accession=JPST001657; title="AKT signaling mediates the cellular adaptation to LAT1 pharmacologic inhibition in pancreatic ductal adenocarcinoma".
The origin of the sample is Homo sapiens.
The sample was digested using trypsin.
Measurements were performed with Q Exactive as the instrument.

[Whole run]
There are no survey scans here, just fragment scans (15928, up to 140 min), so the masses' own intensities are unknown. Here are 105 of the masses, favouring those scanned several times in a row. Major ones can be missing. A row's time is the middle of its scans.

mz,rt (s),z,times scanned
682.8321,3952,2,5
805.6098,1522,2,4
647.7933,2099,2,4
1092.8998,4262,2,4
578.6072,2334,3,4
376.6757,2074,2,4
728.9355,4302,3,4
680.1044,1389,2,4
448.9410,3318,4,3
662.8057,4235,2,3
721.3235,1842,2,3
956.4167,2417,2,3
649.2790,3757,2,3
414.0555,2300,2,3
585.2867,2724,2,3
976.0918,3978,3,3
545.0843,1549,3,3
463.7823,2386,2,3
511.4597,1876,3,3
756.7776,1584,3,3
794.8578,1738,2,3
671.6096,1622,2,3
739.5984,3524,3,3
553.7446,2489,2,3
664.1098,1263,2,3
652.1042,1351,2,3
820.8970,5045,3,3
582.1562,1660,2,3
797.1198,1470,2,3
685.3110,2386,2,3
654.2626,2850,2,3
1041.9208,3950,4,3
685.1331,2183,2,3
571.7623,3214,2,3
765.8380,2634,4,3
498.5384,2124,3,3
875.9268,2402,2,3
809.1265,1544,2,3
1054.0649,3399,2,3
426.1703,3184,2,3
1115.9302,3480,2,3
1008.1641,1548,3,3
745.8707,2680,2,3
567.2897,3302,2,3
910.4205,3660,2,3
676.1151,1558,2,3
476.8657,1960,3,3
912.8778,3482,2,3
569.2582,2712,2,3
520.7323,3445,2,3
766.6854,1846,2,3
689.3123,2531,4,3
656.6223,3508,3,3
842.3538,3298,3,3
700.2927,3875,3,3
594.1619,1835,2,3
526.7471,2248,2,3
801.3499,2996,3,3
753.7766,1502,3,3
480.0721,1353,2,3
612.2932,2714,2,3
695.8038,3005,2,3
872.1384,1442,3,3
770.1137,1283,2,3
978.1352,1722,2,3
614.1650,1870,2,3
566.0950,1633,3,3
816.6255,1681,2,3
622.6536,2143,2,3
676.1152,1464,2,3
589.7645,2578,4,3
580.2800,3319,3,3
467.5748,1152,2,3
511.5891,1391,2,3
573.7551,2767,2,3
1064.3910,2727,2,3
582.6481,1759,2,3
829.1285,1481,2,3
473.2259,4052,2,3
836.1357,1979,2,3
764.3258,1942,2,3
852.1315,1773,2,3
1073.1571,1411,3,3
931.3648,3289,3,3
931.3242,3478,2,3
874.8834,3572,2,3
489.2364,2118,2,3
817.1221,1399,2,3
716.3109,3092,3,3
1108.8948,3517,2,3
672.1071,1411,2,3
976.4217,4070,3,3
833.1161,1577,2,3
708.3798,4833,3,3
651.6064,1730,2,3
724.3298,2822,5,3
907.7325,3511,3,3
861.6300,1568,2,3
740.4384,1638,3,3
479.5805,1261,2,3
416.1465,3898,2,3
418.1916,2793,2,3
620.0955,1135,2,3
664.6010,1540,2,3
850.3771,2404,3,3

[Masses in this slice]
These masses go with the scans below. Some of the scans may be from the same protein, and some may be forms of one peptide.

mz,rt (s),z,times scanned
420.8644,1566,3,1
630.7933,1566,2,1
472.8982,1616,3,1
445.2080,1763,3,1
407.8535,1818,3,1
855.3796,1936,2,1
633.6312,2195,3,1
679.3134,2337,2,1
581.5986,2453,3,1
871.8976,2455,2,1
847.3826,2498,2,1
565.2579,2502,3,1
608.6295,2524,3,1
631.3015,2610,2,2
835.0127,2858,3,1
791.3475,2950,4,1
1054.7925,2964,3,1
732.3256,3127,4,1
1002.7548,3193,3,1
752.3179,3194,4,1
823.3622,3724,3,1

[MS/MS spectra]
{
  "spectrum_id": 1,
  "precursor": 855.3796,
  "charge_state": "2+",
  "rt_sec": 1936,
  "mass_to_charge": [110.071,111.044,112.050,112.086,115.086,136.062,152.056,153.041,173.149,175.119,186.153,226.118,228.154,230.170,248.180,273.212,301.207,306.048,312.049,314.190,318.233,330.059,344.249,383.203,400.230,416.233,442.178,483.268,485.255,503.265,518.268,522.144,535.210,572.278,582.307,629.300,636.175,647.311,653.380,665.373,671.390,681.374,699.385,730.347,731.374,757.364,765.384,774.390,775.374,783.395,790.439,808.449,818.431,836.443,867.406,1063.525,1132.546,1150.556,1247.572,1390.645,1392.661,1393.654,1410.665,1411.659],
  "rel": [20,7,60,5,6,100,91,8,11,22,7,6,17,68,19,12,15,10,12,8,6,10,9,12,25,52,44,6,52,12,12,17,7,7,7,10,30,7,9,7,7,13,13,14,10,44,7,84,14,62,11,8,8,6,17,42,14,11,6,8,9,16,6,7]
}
Peak identities: 175.119 = y1, 518.268 = y4, 647.311 = y5, 301.207 = b1, 416.233 = b2, 629.300 = y5-H2O, 730.347 = y6-CH4SO, 867.406 = y7-CH4SO, 1063.525 = y9-CH4SO, 485.255 = b3-H3PO4, 582.307 = b4-H3PO4, 681.374 = b5-H3PO4, 818.431 = b6-H3PO4, 273.212 = a1, 110.071 = Imm-H, 112.086 = Imm-R-NH3, 230.170 = whole tag
Top hit: [+229.1629]-ADS[+79.9663]PVHM[+15.9949]EQQSR
Confidence: 70%
Could also be: [+229.1629]-ADSPVHM[+15.9949]EQQS[+79.9663]R (25%)
The site of the modification is ambiguous.

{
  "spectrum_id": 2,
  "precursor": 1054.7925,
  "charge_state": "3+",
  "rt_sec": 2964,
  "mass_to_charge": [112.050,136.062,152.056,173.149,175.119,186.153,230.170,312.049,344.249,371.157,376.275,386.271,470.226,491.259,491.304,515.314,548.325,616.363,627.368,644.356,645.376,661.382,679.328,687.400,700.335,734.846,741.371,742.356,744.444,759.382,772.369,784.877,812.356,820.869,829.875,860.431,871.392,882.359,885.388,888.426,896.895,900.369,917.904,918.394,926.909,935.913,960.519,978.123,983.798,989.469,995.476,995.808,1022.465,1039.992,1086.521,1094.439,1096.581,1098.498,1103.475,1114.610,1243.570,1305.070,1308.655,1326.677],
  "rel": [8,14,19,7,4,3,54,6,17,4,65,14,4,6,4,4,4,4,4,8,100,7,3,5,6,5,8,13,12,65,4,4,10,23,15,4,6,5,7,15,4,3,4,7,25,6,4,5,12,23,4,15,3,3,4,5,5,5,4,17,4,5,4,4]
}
Peak identities: 376.275 = y1, 491.304 = y2, 548.325 = y3, 645.376 = y4, 744.444 = y5, 960.519 = y7, 882.359 = y14^2, 386.271 = b1, 515.314 = b2, 644.356 = b3, 759.382 = b4, 888.426 = b5, 1243.570 = b8, 700.335 = b9^2, 627.368 = y4-H2O, 1096.581 = y9-H2O, 1326.677 = y11-H3PO4, 741.371 = b4-H2O, 742.356 = b4-NH3, 871.392 = b5-NH3, 734.846 = b10-H3PO4^2, 820.869 = b12-H3PO4^2, 885.388 = b13-H3PO4^2, 616.363 = a3, 860.431 = a5, 371.157 = int(PGSE), 470.226 = int(PGSEV), 230.170 = whole tag
Top hit: [+229.1629]-REEDEPEERS[+79.9663]GDET[+79.9663]PGSEVPGDK[+229.1629]
Confidence: 75%
Could also be: [+229.1629]-REEDEPEERS[+79.9663]GDETPGS[+79.9663]EVPGDK[+229.1629] (25%)
The site of the modification is ambiguous.

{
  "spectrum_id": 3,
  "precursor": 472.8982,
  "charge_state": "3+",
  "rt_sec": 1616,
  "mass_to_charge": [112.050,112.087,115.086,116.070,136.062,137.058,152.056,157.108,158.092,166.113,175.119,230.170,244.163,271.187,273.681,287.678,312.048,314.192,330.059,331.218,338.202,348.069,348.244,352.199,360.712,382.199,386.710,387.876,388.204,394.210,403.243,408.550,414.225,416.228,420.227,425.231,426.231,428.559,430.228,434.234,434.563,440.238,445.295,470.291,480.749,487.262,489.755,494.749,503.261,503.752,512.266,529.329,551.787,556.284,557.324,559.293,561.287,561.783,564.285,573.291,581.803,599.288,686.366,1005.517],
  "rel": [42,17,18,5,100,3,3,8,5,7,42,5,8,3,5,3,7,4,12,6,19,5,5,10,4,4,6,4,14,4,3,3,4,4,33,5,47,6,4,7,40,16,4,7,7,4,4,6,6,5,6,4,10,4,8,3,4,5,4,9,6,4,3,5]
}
Peak identities: 175.119 = y1, 166.113 = y2^2, 331.218 = b1, 244.163 = b2^2, 287.678 = b3^2, 352.199 = b4^2, 157.108 = y1-H2O, 158.092 = y1-NH3, 314.192 = y2-NH3, 470.291 = b2-NH3, 557.324 = b3-NH3, 686.366 = b4-NH3, 386.710 = b5-H3PO4^2, 430.228 = b6-H3PO4^2, 494.749 = b7-H3PO4^2, 440.238 = parent-H3PO4^3, 112.087 = Imm-R-NH3, 230.170 = whole tag
Top hit: [+229.1629]-TRSES[+79.9663]SERR
Confidence: 85%
Could also be: [+229.1629]-TRSESS[+79.9663]ERR (15%)
The site of the modification is ambiguous.

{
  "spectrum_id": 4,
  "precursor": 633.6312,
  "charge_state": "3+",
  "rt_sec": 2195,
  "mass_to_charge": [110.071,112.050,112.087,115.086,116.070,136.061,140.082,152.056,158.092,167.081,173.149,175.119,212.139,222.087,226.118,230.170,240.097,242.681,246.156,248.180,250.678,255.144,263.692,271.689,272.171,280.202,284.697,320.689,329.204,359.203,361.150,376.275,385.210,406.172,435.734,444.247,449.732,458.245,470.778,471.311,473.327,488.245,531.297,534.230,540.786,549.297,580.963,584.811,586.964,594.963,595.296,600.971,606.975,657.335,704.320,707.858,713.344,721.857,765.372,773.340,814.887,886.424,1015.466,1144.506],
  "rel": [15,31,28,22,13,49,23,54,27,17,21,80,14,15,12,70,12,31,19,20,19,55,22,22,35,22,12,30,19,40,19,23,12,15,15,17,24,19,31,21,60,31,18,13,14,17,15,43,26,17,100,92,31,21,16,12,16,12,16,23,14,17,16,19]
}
Peak identities: 175.119 = y1, 272.171 = y2, 359.203 = y3, 488.245 = y4, 704.320 = y6, 271.689 = b2^2, 329.204 = b3^2, 458.245 = b5^2, 158.092 = y1-NH3, 255.144 = y2-NH3, 773.340 = y7-H3PO4, 886.424 = y8-H3PO4, 1015.466 = y9-H3PO4, 1144.506 = y10-H3PO4, 320.689 = b3-NH3^2, 385.210 = b4-NH3^2, 449.732 = b5-NH3^2, 549.297 = b7-H3PO4^2, 657.335 = b9-H3PO4^2, 721.857 = b10-H3PO4^2, 765.372 = b11-H3PO4^2, 600.971 = parent-H3PO4^3, 112.087 = Imm-R-NH3, 230.170 = whole tag
Top hit: [+229.1629]-RRDEELS[+79.9663]SEESPR
Confidence: 98%
Could also be: none in contention

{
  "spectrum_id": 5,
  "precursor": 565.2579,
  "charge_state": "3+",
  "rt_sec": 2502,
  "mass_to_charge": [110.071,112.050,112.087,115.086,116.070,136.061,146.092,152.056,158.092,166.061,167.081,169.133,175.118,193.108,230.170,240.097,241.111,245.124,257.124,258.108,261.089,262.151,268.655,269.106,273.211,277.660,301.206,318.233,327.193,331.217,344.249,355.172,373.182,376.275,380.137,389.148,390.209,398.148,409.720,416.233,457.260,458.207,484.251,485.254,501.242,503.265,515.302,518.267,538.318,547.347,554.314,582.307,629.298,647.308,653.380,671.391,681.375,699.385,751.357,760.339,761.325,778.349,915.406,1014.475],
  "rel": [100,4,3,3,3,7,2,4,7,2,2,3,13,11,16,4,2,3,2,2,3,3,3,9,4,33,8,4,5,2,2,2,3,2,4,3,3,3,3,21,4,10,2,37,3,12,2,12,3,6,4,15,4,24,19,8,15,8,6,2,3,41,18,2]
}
Peak identities: 175.118 = y1, 262.151 = y2, 390.209 = y3, 518.267 = y4, 647.308 = y5, 778.349 = y6, 915.406 = y7, 458.207 = y7^2, 1014.475 = y8, 301.206 = b1, 416.233 = b2, 158.092 = y1-NH3, 245.124 = y2-NH3, 373.182 = y3-NH3, 501.242 = y4-NH3, 629.298 = y5-H2O, 761.325 = y6-NH3, 485.254 = b3-H3PO4, 582.307 = b4-H3PO4, 681.375 = b5-H3PO4, 409.720 = b6-H3PO4^2, 273.211 = a1, 240.097 = int(EQ-H2O), 241.111 = int(HM-CO), 257.124 = int(QQ), 258.108 = int(EQ), 261.089 = int(ME), 269.106 = int(HM), 380.137 = int(HME-H2O), 389.148 = int(MEQ), 398.148 = int(HME), 110.071 = Imm-H, 112.087 = Imm-R-NH3, 230.170 = whole tag
Top hit: [+229.1629]-ADS[+79.9663]PVHMEQQSR
Confidence: 99%
Could also be: none in contention

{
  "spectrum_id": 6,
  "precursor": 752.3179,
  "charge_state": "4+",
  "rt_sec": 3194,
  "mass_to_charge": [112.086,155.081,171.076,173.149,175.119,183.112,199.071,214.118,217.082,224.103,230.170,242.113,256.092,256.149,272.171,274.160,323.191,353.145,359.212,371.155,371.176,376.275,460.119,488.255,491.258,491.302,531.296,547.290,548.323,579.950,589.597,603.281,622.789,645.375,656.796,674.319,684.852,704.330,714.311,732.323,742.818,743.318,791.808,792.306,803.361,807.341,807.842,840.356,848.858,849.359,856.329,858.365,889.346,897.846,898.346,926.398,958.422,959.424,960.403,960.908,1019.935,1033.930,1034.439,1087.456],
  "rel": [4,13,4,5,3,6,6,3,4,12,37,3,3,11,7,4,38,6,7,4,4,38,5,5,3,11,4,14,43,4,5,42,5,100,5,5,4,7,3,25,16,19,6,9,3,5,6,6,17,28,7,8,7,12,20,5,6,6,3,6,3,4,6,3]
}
Peak identities: 376.275 = y1, 491.302 = y2, 548.323 = y3, 645.375 = y4, 323.191 = y4^2, 960.403 = y15^2, 359.212 = b1, 488.255 = b2, 603.281 = b3, 732.323 = b4, 958.422 = b6, 1087.456 = b7, 791.808 = b11^2, 856.329 = b12^2, 531.296 = y3-NH3, 714.311 = b4-H2O, 656.796 = b9-H3PO4^2, 742.818 = b11-H3PO4^2, 807.341 = b12-H3PO4^2, 897.846 = b13-H3PO4^2, 704.330 = a4, 155.081 = int(PG), 199.071 = int(SE-H2O), 217.082 = int(SE), 224.103 = int(PGS-H2O), 242.113 = int(PGS), 371.155 = int(PGSE), 112.086 = Imm-R-NH3, 230.170 = whole tag, 743.318 = b11-H3PO4^2+i, 792.306 = b11^2+i, 807.842 = b12-H3PO4^2+i, 898.346 = b13-H3PO4^2+i, 959.424 = b6+i, 960.908 = y15^2+i
Top hit: [+229.1629]-EEDEPEERS[+79.9663]GDET[+79.9663]PGSEVPGDK[+229.1629]
Confidence: 95%
Could also be: none in contention

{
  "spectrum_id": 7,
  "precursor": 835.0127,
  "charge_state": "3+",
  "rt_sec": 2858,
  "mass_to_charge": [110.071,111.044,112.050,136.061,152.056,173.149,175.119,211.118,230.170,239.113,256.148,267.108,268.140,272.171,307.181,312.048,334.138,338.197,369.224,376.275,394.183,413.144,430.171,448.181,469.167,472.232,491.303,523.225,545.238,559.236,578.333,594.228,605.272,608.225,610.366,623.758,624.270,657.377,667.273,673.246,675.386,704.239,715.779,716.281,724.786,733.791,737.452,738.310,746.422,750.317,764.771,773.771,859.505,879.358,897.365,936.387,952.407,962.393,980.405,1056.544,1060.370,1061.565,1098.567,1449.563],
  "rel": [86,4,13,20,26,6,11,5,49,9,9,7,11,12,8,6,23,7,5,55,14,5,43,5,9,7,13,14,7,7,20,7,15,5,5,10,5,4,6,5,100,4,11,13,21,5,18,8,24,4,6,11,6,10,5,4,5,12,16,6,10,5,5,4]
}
Peak identities: nothing assigned
Top hit: no reliable match

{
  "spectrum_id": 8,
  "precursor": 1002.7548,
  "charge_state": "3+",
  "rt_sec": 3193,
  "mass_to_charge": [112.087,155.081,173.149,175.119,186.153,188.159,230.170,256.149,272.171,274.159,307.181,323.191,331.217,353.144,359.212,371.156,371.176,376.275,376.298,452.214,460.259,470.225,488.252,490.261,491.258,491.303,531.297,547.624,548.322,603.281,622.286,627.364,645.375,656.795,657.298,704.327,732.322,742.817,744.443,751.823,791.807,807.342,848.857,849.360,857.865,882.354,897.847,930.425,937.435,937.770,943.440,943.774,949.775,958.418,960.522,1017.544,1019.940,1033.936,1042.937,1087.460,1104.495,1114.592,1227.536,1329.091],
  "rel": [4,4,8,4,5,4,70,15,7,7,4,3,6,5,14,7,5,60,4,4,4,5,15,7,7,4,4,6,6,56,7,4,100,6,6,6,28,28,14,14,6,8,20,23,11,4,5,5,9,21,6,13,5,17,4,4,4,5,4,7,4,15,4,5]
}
The same neutral mass as scan 6, in a different charge state and at about the same time. The peaks in common include that scan's b6, b7, b11^2, y1, y2, y3, y4 and y4^2.
Peak identities: 376.275 = y1, 491.303 = y2, 548.322 = y3, 645.375 = y4, 323.191 = y4^2, 744.443 = y5, 960.522 = y7, 1017.544 = y8, 1114.592 = y9, 882.354 = y14^2, 359.212 = b1, 488.252 = b2, 603.281 = b3, 732.322 = b4, 958.418 = b6, 1087.460 = b7, 622.286 = b8^2, 791.807 = b11^2, 531.297 = y3-NH3, 627.364 = y4-H2O, 656.795 = b9-H3PO4^2, 742.817 = b11-H3PO4^2, 807.342 = b12-H3PO4^2, 897.847 = b13-H3PO4^2, 331.217 = a1, 460.259 = a2, 704.327 = a4, 930.425 = a6, 155.081 = int(PG), 371.156 = int(PGSE), 470.225 = int(PGSEV), 112.087 = Imm-R-NH3, 230.170 = whole tag, 657.298 = b9-H3PO4^2+i
Top hit: [+229.1629]-EEDEPEERS[+79.9663]GDET[+79.9663]PGSEVPGDK[+229.1629]
Confidence: 99%
Could also be: none in contention

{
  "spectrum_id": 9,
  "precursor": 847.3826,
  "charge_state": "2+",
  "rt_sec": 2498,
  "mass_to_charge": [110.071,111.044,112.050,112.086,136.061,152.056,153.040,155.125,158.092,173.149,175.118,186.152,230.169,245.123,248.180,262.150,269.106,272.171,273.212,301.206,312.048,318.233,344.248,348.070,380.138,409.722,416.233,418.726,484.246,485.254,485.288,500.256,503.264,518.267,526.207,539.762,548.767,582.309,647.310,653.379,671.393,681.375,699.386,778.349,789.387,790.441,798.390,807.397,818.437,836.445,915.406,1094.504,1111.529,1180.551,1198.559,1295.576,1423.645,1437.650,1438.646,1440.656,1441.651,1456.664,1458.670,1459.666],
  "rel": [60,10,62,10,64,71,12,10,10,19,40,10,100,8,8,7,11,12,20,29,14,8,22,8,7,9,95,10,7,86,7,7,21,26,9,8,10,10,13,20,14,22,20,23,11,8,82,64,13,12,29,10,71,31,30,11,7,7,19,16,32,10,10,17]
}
Same neutral mass as scan 5, at another charge and at about the same time. The peaks in common include that scan's b1, b2, y1, y2, y4, y5, y6 and y7.
Peak identities: 175.118 = y1, 262.150 = y2, 518.267 = y4, 647.310 = y5, 778.349 = y6, 915.406 = y7, 1111.529 = y9, 301.206 = b1, 416.233 = b2, 158.092 = y1-NH3, 245.123 = y2-NH3, 500.256 = y4-H2O, 1094.504 = y9-NH3, 1180.551 = y10-H3PO4, 1295.576 = y11-H3PO4, 485.254 = b3-H3PO4, 582.309 = b4-H3PO4, 681.375 = b5-H3PO4, 818.437 = b6-H3PO4, 409.722 = b6-H3PO4^2, 539.762 = b8-H3PO4^2, 273.212 = a1, 798.390 = parent-H3PO4^2, 269.106 = int(HM), 526.207 = int(HMEQ), 110.071 = Imm-H, 112.086 = Imm-R-NH3, 230.169 = whole tag
Top hit: [+229.1629]-ADS[+79.9663]PVHMEQQSR
Confidence: 99%
Could also be: none in contention

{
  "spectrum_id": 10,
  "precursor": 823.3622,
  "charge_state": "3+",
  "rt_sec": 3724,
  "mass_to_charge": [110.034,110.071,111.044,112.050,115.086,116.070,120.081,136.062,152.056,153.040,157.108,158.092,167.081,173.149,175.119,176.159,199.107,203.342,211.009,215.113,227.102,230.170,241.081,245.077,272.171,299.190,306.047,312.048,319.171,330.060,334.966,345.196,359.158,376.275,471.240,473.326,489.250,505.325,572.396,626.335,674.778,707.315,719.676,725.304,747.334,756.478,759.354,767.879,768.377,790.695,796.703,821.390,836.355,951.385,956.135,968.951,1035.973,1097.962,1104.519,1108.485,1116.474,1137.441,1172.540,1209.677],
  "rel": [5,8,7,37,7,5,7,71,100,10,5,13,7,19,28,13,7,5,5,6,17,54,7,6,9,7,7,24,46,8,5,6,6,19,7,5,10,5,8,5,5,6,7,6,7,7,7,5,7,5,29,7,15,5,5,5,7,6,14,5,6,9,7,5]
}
Peak identities: 175.119 = y1, 319.171 = y3, 707.315 = y6, 836.355 = y7, 951.385 = y8, 1137.441 = y10, 821.390 = y12^2, 759.354 = b9^2, 157.108 = y1-H2O, 158.092 = y1-NH3, 215.113 = y2-NH3, 471.240 = b3-H3PO4, 767.879 = b10-H3PO4^2, 968.951 = b13-H3PO4^2, 790.695 = parent-H3PO4^3, 120.081 = Imm-F, 230.170 = whole tag, 768.377 = b10-H3PO4^2+i
Top hit: [+229.1629]-S[+79.9663]GDEEFK[+229.1629]GEDELC[+57.0215]DSGR
Confidence: 99%
Could also be: none in contention

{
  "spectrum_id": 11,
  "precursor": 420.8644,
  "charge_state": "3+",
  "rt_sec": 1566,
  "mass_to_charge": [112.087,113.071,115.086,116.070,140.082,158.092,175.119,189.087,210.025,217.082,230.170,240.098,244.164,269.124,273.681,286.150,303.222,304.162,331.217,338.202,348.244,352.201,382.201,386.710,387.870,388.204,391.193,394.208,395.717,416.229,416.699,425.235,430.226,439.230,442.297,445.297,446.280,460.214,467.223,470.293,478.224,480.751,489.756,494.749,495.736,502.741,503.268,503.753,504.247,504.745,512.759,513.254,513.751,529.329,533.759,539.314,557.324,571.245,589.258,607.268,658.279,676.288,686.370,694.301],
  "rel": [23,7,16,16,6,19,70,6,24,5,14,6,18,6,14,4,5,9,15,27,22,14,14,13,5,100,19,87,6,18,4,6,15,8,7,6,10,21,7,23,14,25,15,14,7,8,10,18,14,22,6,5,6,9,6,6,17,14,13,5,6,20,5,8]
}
Against scan 3, this peptide measures about 156.10 Da lighter. Shared peaks include that scan's b1, b2^2, b4^2 and y1.
Peak identities: 175.119 = y1, 304.162 = y2, 391.193 = y3, 331.217 = b1, 244.164 = b2^2, 352.201 = b4^2, 158.092 = y1-NH3, 286.150 = y2-H2O, 460.214 = y4-H3PO4, 589.258 = y5-H3PO4, 676.288 = y6-H3PO4, 416.699 = y7-H3PO4^2, 470.293 = b2-NH3, 557.324 = b3-NH3, 686.370 = b4-NH3, 386.710 = b5-H3PO4^2, 430.226 = b6-H3PO4^2, 494.749 = b7-H3PO4^2, 303.222 = a1, 388.204 = parent-H3PO4^3, 189.087 = int(SE-CO), 217.082 = int(SE), 112.087 = Imm-R-NH3, 230.170 = whole tag
Top hit: [+229.1629]-TRSES[+79.9663]SER
Confidence: 70%
Could also be: [+229.1629]-TRS[+79.9663]ESSER (15%); [+229.1629]-TRSESS[+79.9663]ER (10%)
The site of the modification is ambiguous.

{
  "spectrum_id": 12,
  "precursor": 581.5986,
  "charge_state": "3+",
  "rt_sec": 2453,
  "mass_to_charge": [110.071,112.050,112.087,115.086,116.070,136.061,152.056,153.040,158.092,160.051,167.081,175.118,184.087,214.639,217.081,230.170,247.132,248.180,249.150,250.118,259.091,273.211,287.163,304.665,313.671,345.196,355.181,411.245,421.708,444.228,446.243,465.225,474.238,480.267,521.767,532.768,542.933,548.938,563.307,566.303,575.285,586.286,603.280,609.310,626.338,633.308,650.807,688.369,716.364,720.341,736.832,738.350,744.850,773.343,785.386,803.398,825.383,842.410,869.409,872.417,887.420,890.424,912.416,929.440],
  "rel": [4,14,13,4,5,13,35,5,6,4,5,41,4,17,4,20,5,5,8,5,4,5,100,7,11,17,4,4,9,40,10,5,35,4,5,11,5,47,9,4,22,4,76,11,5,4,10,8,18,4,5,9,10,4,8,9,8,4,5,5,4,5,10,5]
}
Peak identities: 175.118 = y1, 214.639 = y3^2, 345.196 = b1, 474.238 = b2, 603.280 = b3, 716.364 = b4, 803.398 = b5, 890.424 = b6, 158.092 = y1-NH3, 411.245 = y3-NH3, 249.150 = y4-H3PO4^2, 626.338 = y5-H3PO4, 313.671 = y5-H3PO4^2, 842.410 = y7-H3PO4, 421.708 = y7-H3PO4^2, 929.440 = y8-H3PO4, 465.225 = y8-H3PO4^2, 521.767 = y9-H3PO4^2, 586.286 = y10-H3PO4^2, 650.807 = y11-H3PO4^2, 785.386 = b5-H2O, 872.417 = b6-H2O, 446.243 = a2, 575.285 = a3, 688.369 = a4, 548.938 = parent-H3PO4^3, 217.081 = int(SE), 259.091 = int(EE), 112.087 = Imm-R-NH3, 230.170 = whole tag
Top hit: [+229.1629]-DEELSSEES[+79.9663]PRR
Confidence: 99%
Could also be: none in contention

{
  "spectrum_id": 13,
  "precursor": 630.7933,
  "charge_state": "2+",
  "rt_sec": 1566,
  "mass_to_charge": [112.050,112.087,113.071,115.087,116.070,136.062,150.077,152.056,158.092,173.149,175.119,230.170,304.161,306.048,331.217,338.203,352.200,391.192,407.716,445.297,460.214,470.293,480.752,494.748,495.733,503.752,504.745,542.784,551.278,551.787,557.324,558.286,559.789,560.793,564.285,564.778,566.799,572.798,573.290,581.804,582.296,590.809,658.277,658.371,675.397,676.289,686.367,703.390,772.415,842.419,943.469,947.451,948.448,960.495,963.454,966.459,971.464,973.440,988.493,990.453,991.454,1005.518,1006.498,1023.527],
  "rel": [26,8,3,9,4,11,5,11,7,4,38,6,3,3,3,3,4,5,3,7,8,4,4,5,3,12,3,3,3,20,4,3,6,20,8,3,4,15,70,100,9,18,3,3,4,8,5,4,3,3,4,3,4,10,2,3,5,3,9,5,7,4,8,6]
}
Compared with scan 3, this peptide measures about 156.10 Da lighter. The peaks in common include scan 3's b1, b4^2 and y1.
Peak identities: 175.119 = y1, 304.161 = y2, 391.192 = y3, 331.217 = b1, 703.390 = b4, 352.200 = b4^2, 158.092 = y1-NH3, 460.214 = y4-H3PO4, 676.289 = y6-H3PO4, 470.293 = b2-NH3, 557.324 = b3-NH3, 686.367 = b4-NH3, 772.415 = b5-H3PO4, 988.493 = b7-H3PO4, 494.748 = b7-H3PO4^2, 675.397 = a4, 581.804 = parent-H3PO4^2, 112.087 = Imm-R-NH3, 230.170 = whole tag
Top hit: [+229.1629]-TRSES[+79.9663]SER
Confidence: 95%
Could also be: none in contention

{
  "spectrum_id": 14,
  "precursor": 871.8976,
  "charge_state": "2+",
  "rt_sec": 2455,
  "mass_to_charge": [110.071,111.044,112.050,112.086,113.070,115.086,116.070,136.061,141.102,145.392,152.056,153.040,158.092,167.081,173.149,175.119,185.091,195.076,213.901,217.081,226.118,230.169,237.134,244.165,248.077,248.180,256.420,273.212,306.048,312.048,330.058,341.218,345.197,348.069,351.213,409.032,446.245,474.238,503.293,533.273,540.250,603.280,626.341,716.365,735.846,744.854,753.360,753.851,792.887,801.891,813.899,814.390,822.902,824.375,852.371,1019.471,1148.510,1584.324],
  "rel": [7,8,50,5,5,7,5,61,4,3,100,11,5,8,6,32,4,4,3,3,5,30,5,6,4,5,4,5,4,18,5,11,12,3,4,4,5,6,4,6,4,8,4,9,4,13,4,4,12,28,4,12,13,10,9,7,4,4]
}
Same neutral mass as scan 12, at another charge and at about the same time. Recurring here: that scan's b1, b2, b3, b4 and y1.
Peak identities: 175.119 = y1, 345.197 = b1, 474.238 = b2, 603.280 = b3, 716.365 = b4, 1019.471 = b7, 1148.510 = b8, 158.092 = y1-NH3, 626.341 = y5-H3PO4, 735.846 = b11-H3PO4^2, 446.245 = a2, 822.902 = parent-H3PO4^2, 112.086 = Imm-R-NH3, 230.169 = whole tag
Top hit: [+229.1629]-DEELSSEES[+79.9663]PRR
Confidence: 99%
Could also be: none in contention

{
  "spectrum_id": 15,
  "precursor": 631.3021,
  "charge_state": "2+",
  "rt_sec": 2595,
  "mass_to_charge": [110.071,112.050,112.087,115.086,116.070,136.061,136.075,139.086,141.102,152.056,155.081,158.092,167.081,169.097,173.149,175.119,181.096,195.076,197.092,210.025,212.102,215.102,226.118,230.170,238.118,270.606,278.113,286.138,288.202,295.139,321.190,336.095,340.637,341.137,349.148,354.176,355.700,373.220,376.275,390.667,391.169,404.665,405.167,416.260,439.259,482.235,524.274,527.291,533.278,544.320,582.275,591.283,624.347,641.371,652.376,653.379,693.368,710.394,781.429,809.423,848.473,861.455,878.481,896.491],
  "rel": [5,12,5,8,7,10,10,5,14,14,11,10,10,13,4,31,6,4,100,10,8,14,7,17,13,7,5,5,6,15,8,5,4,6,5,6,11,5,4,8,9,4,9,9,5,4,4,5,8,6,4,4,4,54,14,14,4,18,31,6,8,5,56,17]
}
Peak identities: 175.119 = y1, 288.202 = y2, 416.260 = y3, 544.320 = y4, 641.371 = y5, 321.190 = y5^2, 215.102 = b2, 286.138 = b3, 158.092 = y1-NH3, 527.291 = y4-NH3, 624.347 = y5-NH3, 710.394 = y6-H3PO4, 355.700 = y6-H3PO4^2, 781.429 = y7-H3PO4, 878.481 = y8-H3PO4, 197.092 = b2-H2O, 116.070 = a1, 141.102 = int(AP-CO), 169.097 = int(AP), 226.118 = int(PQ), 336.095 = int(PAS[+79.9663]), 354.176 = int(PQQ), 112.087 = Imm-R-NH3
Top hit: [+42.0106]-TAAPAS[+79.9663]PQQIR
Confidence: 99%
Could also be: none in contention

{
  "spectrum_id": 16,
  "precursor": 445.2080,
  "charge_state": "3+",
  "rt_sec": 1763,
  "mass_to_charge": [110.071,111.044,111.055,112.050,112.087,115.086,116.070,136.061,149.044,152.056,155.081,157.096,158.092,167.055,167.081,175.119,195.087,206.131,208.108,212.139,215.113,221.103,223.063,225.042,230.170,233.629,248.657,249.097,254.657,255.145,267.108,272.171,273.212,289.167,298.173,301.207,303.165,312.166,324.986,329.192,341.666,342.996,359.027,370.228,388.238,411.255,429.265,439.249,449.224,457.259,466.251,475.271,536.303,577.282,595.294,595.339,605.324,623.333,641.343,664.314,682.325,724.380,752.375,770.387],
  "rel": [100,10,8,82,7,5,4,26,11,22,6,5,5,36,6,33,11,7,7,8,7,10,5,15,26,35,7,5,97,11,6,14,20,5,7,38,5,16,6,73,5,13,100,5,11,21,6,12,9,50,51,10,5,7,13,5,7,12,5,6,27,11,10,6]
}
Peak identities: 175.119 = y1, 272.171 = y2, 329.192 = y3, 466.251 = y4, 233.629 = y4^2, 595.294 = y5, 682.325 = y6, 341.666 = y6^2, 301.207 = b1, 388.238 = b2, 158.092 = y1-NH3, 255.145 = y2-NH3, 312.166 = y3-NH3, 449.224 = y4-NH3, 577.282 = y5-H2O, 664.314 = y6-H2O, 370.228 = b2-H2O, 457.259 = b3-H3PO4, 641.343 = b5-H3PO4, 770.387 = b6-H3PO4, 273.212 = a1, 155.081 = int(GP), 195.087 = int(HG), 249.097 = int(EH-H2O), 267.108 = int(EH), 110.071 = Imm-H, 112.087 = Imm-R-NH3, 230.170 = whole tag
Top hit: [+229.1629]-ASS[+79.9663]PSEHGPR
Confidence: 95%
Could also be: none in contention

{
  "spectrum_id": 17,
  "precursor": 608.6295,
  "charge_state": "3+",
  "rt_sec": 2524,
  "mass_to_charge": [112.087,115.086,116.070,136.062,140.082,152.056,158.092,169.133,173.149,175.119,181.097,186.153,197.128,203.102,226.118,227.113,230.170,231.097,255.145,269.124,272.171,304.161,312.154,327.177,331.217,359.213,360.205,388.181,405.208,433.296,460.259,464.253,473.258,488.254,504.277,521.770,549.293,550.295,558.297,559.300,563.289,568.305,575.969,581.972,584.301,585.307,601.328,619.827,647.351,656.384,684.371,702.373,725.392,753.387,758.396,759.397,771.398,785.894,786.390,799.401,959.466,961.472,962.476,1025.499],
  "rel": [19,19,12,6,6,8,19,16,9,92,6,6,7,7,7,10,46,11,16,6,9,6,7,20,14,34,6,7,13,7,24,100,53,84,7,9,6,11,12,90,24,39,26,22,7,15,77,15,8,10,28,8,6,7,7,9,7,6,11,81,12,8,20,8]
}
Peak identities: 175.119 = y1, 304.161 = y2, 405.208 = y3, 504.277 = y4, 601.328 = y5, 702.373 = y6, 359.213 = b1, 488.254 = b2, 585.307 = b3, 684.371 = b4, 799.401 = b5, 158.092 = y1-NH3, 388.181 = y3-NH3, 584.301 = y5-NH3, 464.253 = y8-H3PO4^2, 521.770 = y9-H3PO4^2, 619.827 = y11-H3PO4^2, 563.289 = b8-H3PO4^2, 331.217 = a1, 460.259 = a2, 656.384 = a4, 575.969 = parent-H3PO4^3, 169.133 = int(PV-CO), 197.128 = int(PV), 203.102 = int(TE-CO), 231.097 = int(TE), 312.154 = int(PVD), 112.087 = Imm-R-NH3, 230.170 = whole tag
Top hit: [+229.1629]-EEPVDS[+79.9663]RTPVTER
Confidence: 60%
Could also be: [+229.1629]-EEPVDSRT[+79.9663]PVTER (35%)
The site of the modification is ambiguous.

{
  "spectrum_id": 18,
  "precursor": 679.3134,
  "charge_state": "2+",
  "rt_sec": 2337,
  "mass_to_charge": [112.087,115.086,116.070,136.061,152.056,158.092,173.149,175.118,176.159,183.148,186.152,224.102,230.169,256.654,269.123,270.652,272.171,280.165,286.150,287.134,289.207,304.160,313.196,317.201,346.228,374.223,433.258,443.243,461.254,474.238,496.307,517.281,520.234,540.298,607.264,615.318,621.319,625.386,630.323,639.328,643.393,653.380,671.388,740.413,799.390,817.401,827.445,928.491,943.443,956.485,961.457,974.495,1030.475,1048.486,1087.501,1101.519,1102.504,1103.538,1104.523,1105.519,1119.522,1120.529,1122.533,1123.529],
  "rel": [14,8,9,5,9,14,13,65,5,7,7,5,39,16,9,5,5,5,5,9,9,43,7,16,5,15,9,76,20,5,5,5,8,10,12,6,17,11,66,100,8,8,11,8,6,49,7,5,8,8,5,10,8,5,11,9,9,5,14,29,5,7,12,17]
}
Peak identities: 175.118 = y1, 304.160 = y2, 520.234 = y4, 607.264 = y5, 817.401 = y7, 317.201 = b1, 374.223 = b2, 158.092 = y1-NH3, 286.150 = y2-H2O, 287.134 = y2-NH3, 799.390 = y7-H2O, 943.443 = y9-H3PO4, 443.243 = b3-H3PO4, 540.298 = b4-H3PO4, 653.380 = b5-H3PO4, 740.413 = b6-H3PO4, 827.445 = b7-H3PO4, 956.485 = b8-H3PO4, 289.207 = a1, 346.228 = a2, 630.323 = parent-H3PO4^2, 112.087 = Imm-R-NH3, 230.169 = whole tag
Top hit: [+229.1629]-SGS[+79.9663]PISSEER
Confidence: 98%
Could also be: none in contention

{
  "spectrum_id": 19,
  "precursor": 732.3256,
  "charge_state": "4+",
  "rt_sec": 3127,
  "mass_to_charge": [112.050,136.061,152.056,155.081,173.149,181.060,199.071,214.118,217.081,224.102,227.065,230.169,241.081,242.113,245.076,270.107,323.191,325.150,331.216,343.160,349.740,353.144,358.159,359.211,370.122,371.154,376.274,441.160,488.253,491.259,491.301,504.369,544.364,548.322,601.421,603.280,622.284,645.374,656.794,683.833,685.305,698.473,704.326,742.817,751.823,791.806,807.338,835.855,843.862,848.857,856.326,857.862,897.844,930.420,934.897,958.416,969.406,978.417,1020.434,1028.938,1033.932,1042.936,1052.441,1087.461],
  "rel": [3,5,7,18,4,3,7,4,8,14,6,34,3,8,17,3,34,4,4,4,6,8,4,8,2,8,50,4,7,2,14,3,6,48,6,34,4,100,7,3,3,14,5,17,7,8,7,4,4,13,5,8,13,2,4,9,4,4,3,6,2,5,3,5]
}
Compared with scan 6, the neutral mass is about 79.97 Da lighter. Shared peaks include that scan's b7, b11^2, b12^2, y1, y2, y3, y4 and y4^2.
Peak identities: 376.274 = y1, 491.301 = y2, 548.322 = y3, 645.374 = y4, 323.191 = y4^2, 359.211 = b1, 488.253 = b2, 603.280 = b3, 958.416 = b6, 1087.461 = b7, 622.284 = b8^2, 791.806 = b11^2, 856.326 = b12^2, 656.794 = b9-H3PO4^2, 685.305 = b10-H3PO4^2, 742.817 = b11-H3PO4^2, 807.338 = b12-H3PO4^2, 857.862 = b13-H3PO4^2, 897.844 = b13-H2O^2, 934.897 = b15-H3PO4^2, 978.417 = b16-H3PO4^2, 1042.936 = b17-H3PO4^2, 331.216 = a1, 930.420 = a6, 155.081 = int(PG), 199.071 = int(SE-H2O), 217.081 = int(SE), 224.102 = int(PGS-H2O), 227.065 = int(ED-H2O), 242.113 = int(PGS), 245.076 = int(ED), 270.107 = int(PGD), 343.160 = int(TPGS), 371.154 = int(PGSE), 230.169 = whole tag
Top hit: [+229.1629]-EEDEPEERS[+79.9663]GDETPGSEVPGDK[+229.1629]
Confidence: 99%
Could also be: none in contention

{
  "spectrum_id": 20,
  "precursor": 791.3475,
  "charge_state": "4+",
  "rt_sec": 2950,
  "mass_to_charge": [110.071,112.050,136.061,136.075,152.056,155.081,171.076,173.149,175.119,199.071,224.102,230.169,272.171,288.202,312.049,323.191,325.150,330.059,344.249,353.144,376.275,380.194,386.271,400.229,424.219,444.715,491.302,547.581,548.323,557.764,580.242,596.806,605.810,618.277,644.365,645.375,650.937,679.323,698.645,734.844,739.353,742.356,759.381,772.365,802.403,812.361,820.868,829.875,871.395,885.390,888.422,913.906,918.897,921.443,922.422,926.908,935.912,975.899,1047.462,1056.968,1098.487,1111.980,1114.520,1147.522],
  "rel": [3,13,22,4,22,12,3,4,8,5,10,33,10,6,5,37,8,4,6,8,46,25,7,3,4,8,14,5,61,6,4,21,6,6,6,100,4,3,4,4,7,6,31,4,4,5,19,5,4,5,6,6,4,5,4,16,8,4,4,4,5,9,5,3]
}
Relative to scan 8, this peptide measures about 156.12 Da heavier. The peaks in common include that scan's y1, y2, y3, y4 and y4^2. Moved by the same mass: scan 8's b4 to 888.422 (b5 here), b6 to 1114.520 (b7 here).
Peak identities: 376.275 = y1, 491.302 = y2, 548.323 = y3, 645.375 = y4, 323.191 = y4^2, 386.271 = b1, 759.381 = b4, 380.194 = b4^2, 888.422 = b5, 444.715 = b5^2, 1114.520 = b7, 557.764 = b7^2, 580.242 = b12^3, 742.356 = b4-NH3, 871.395 = b5-NH3, 734.844 = b10-H3PO4^2, 820.868 = b12-H3PO4^2, 885.390 = b13-H3PO4^2, 975.899 = b14-H3PO4^2, 155.081 = int(PG), 230.169 = whole tag
Top hit: [+229.1629]-REEDEPEERS[+79.9663]GDET[+79.9663]PGSEVPGDK[+229.1629]
Confidence: 65%
Could also be: [+229.1629]-REEDEPEERS[+79.9663]GDETPGS[+79.9663]EVPGDK[+229.1629] (30%)
The site of the modification is ambiguous.

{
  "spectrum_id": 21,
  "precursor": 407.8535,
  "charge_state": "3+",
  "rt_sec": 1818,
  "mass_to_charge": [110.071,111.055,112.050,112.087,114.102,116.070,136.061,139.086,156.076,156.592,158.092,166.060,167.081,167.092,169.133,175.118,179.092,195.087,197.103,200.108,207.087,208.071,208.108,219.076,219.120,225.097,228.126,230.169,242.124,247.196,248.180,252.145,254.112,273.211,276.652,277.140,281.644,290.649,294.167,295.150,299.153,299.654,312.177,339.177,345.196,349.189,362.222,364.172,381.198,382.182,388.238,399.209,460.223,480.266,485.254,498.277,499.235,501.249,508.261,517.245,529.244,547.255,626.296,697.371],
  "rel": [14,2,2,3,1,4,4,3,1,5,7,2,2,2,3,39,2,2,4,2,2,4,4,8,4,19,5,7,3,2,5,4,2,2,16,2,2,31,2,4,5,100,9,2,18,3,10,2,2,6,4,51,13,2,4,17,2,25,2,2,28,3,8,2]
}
Peak identities: 175.118 = y1, 312.177 = y2, 156.592 = y2^2, 399.209 = y3, 200.108 = y3^2, 498.277 = y4, 345.196 = b1, 460.223 = b2, 158.092 = y1-NH3, 294.167 = y2-H2O, 295.150 = y2-NH3, 381.198 = y3-H2O, 382.182 = y3-NH3, 480.266 = y4-H2O, 529.244 = b3-H3PO4, 626.296 = b4-H3PO4, 197.103 = int(SH-CO), 207.087 = int(SH-H2O), 225.097 = int(SH), 110.071 = Imm-H, 112.087 = Imm-R-NH3, 230.169 = whole tag
Top hit: [+229.1629]-DDS[+79.9663]PVSHR
Confidence: 99%
Could also be: none in contention

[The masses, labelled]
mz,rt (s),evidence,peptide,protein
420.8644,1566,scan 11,[+229.1629]-TRSES[+79.9663]SER (site uncertain),RBM27
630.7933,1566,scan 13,[+229.1629]-TRSES[+79.9663]SER,RBM27
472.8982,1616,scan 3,[+229.1629]-TRSES[+79.9663]SERR (site uncertain),RBM27
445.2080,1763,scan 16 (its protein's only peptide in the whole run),[+229.1629]-ASS[+79.9663]PSEHGPR,TREX1 (rests on one peptide)
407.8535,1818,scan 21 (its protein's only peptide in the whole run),[+229.1629]-DDS[+79.9663]PVSHR,CDK13 (rests on one peptide)
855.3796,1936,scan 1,[+229.1629]-ADS[+79.9663]PVHM[+15.9949]EQQSR (site uncertain),MED26
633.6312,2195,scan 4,[+229.1629]-RRDEELS[+79.9663]SEESPR,INO80
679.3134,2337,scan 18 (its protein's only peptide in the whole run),[+229.1629]-SGS[+79.9663]PISSEER,POLR2M (rests on one peptide)
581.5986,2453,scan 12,[+229.1629]-DEELSSEES[+79.9663]PRR,INO80
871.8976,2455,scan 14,[+229.1629]-DEELSSEES[+79.9663]PRR,INO80
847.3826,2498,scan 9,[+229.1629]-ADS[+79.9663]PVHMEQQSR,MED26
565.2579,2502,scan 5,[+229.1629]-ADS[+79.9663]PVHMEQQSR,MED26
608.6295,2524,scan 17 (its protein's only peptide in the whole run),[+229.1629]-EEPVDS[+79.9663]RTPVTER (site uncertain),MECP2 (or a close relative) (rests on one peptide)
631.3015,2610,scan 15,[+42.0106]-TAAPAS[+79.9663]PQQIR,MED26
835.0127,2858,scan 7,not assigned,-
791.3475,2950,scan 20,[+229.1629]-REEDEPEERS[+79.9663]GDET[+79.9663]PGSEVPGDK[+229.1629] (site uncertain),HNRNPUL2
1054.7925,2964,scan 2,[+229.1629]-REEDEPEERS[+79.9663]GDET[+79.9663]PGSEVPGDK[+229.1629] (site uncertain),HNRNPUL2
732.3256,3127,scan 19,[+229.1629]-EEDEPEERS[+79.9663]GDETPGSEVPGDK[+229.1629],HNRNPUL2
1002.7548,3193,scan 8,[+229.1629]-EEDEPEERS[+79.9663]GDET[+79.9663]PGSEVPGDK[+229.1629],HNRNPUL2
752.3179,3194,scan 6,[+229.1629]-EEDEPEERS[+79.9663]GDET[+79.9663]PGSEVPGDK[+229.1629],HNRNPUL2
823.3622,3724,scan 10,[+229.1629]-S[+79.9663]GDEEFK[+229.1629]GEDELC[+57.0215]DSGR,AKAP8

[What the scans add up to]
- Scans 1, 5, 9 and 15: 2 peptides of Mediator of RNA polymerase II transcription subunit 26 (MED26, O95402). These scans cover residues 2-12 and 445-456 of its 600 residues.
- Scans 2, 6, 8, 19 and 20: 2 peptides of Heterogeneous nuclear ribonucleoprotein U-like protein 2 (HNRNPUL2, Q1KMD3). These scans cover residues 152-174 of its 747 residues.
- Scans 3, 11 and 13: 2 peptides of RNA-binding protein 27 (RBM27, Q9P2N5). These scans cover residues 124-132 of its 1060 residues.
- Scans 4, 12 and 14: 2 peptides of Chromatin-remodeling ATPase INO80 (INO80, Q9ULG1). These scans cover residues 230-243 of its 1556 residues.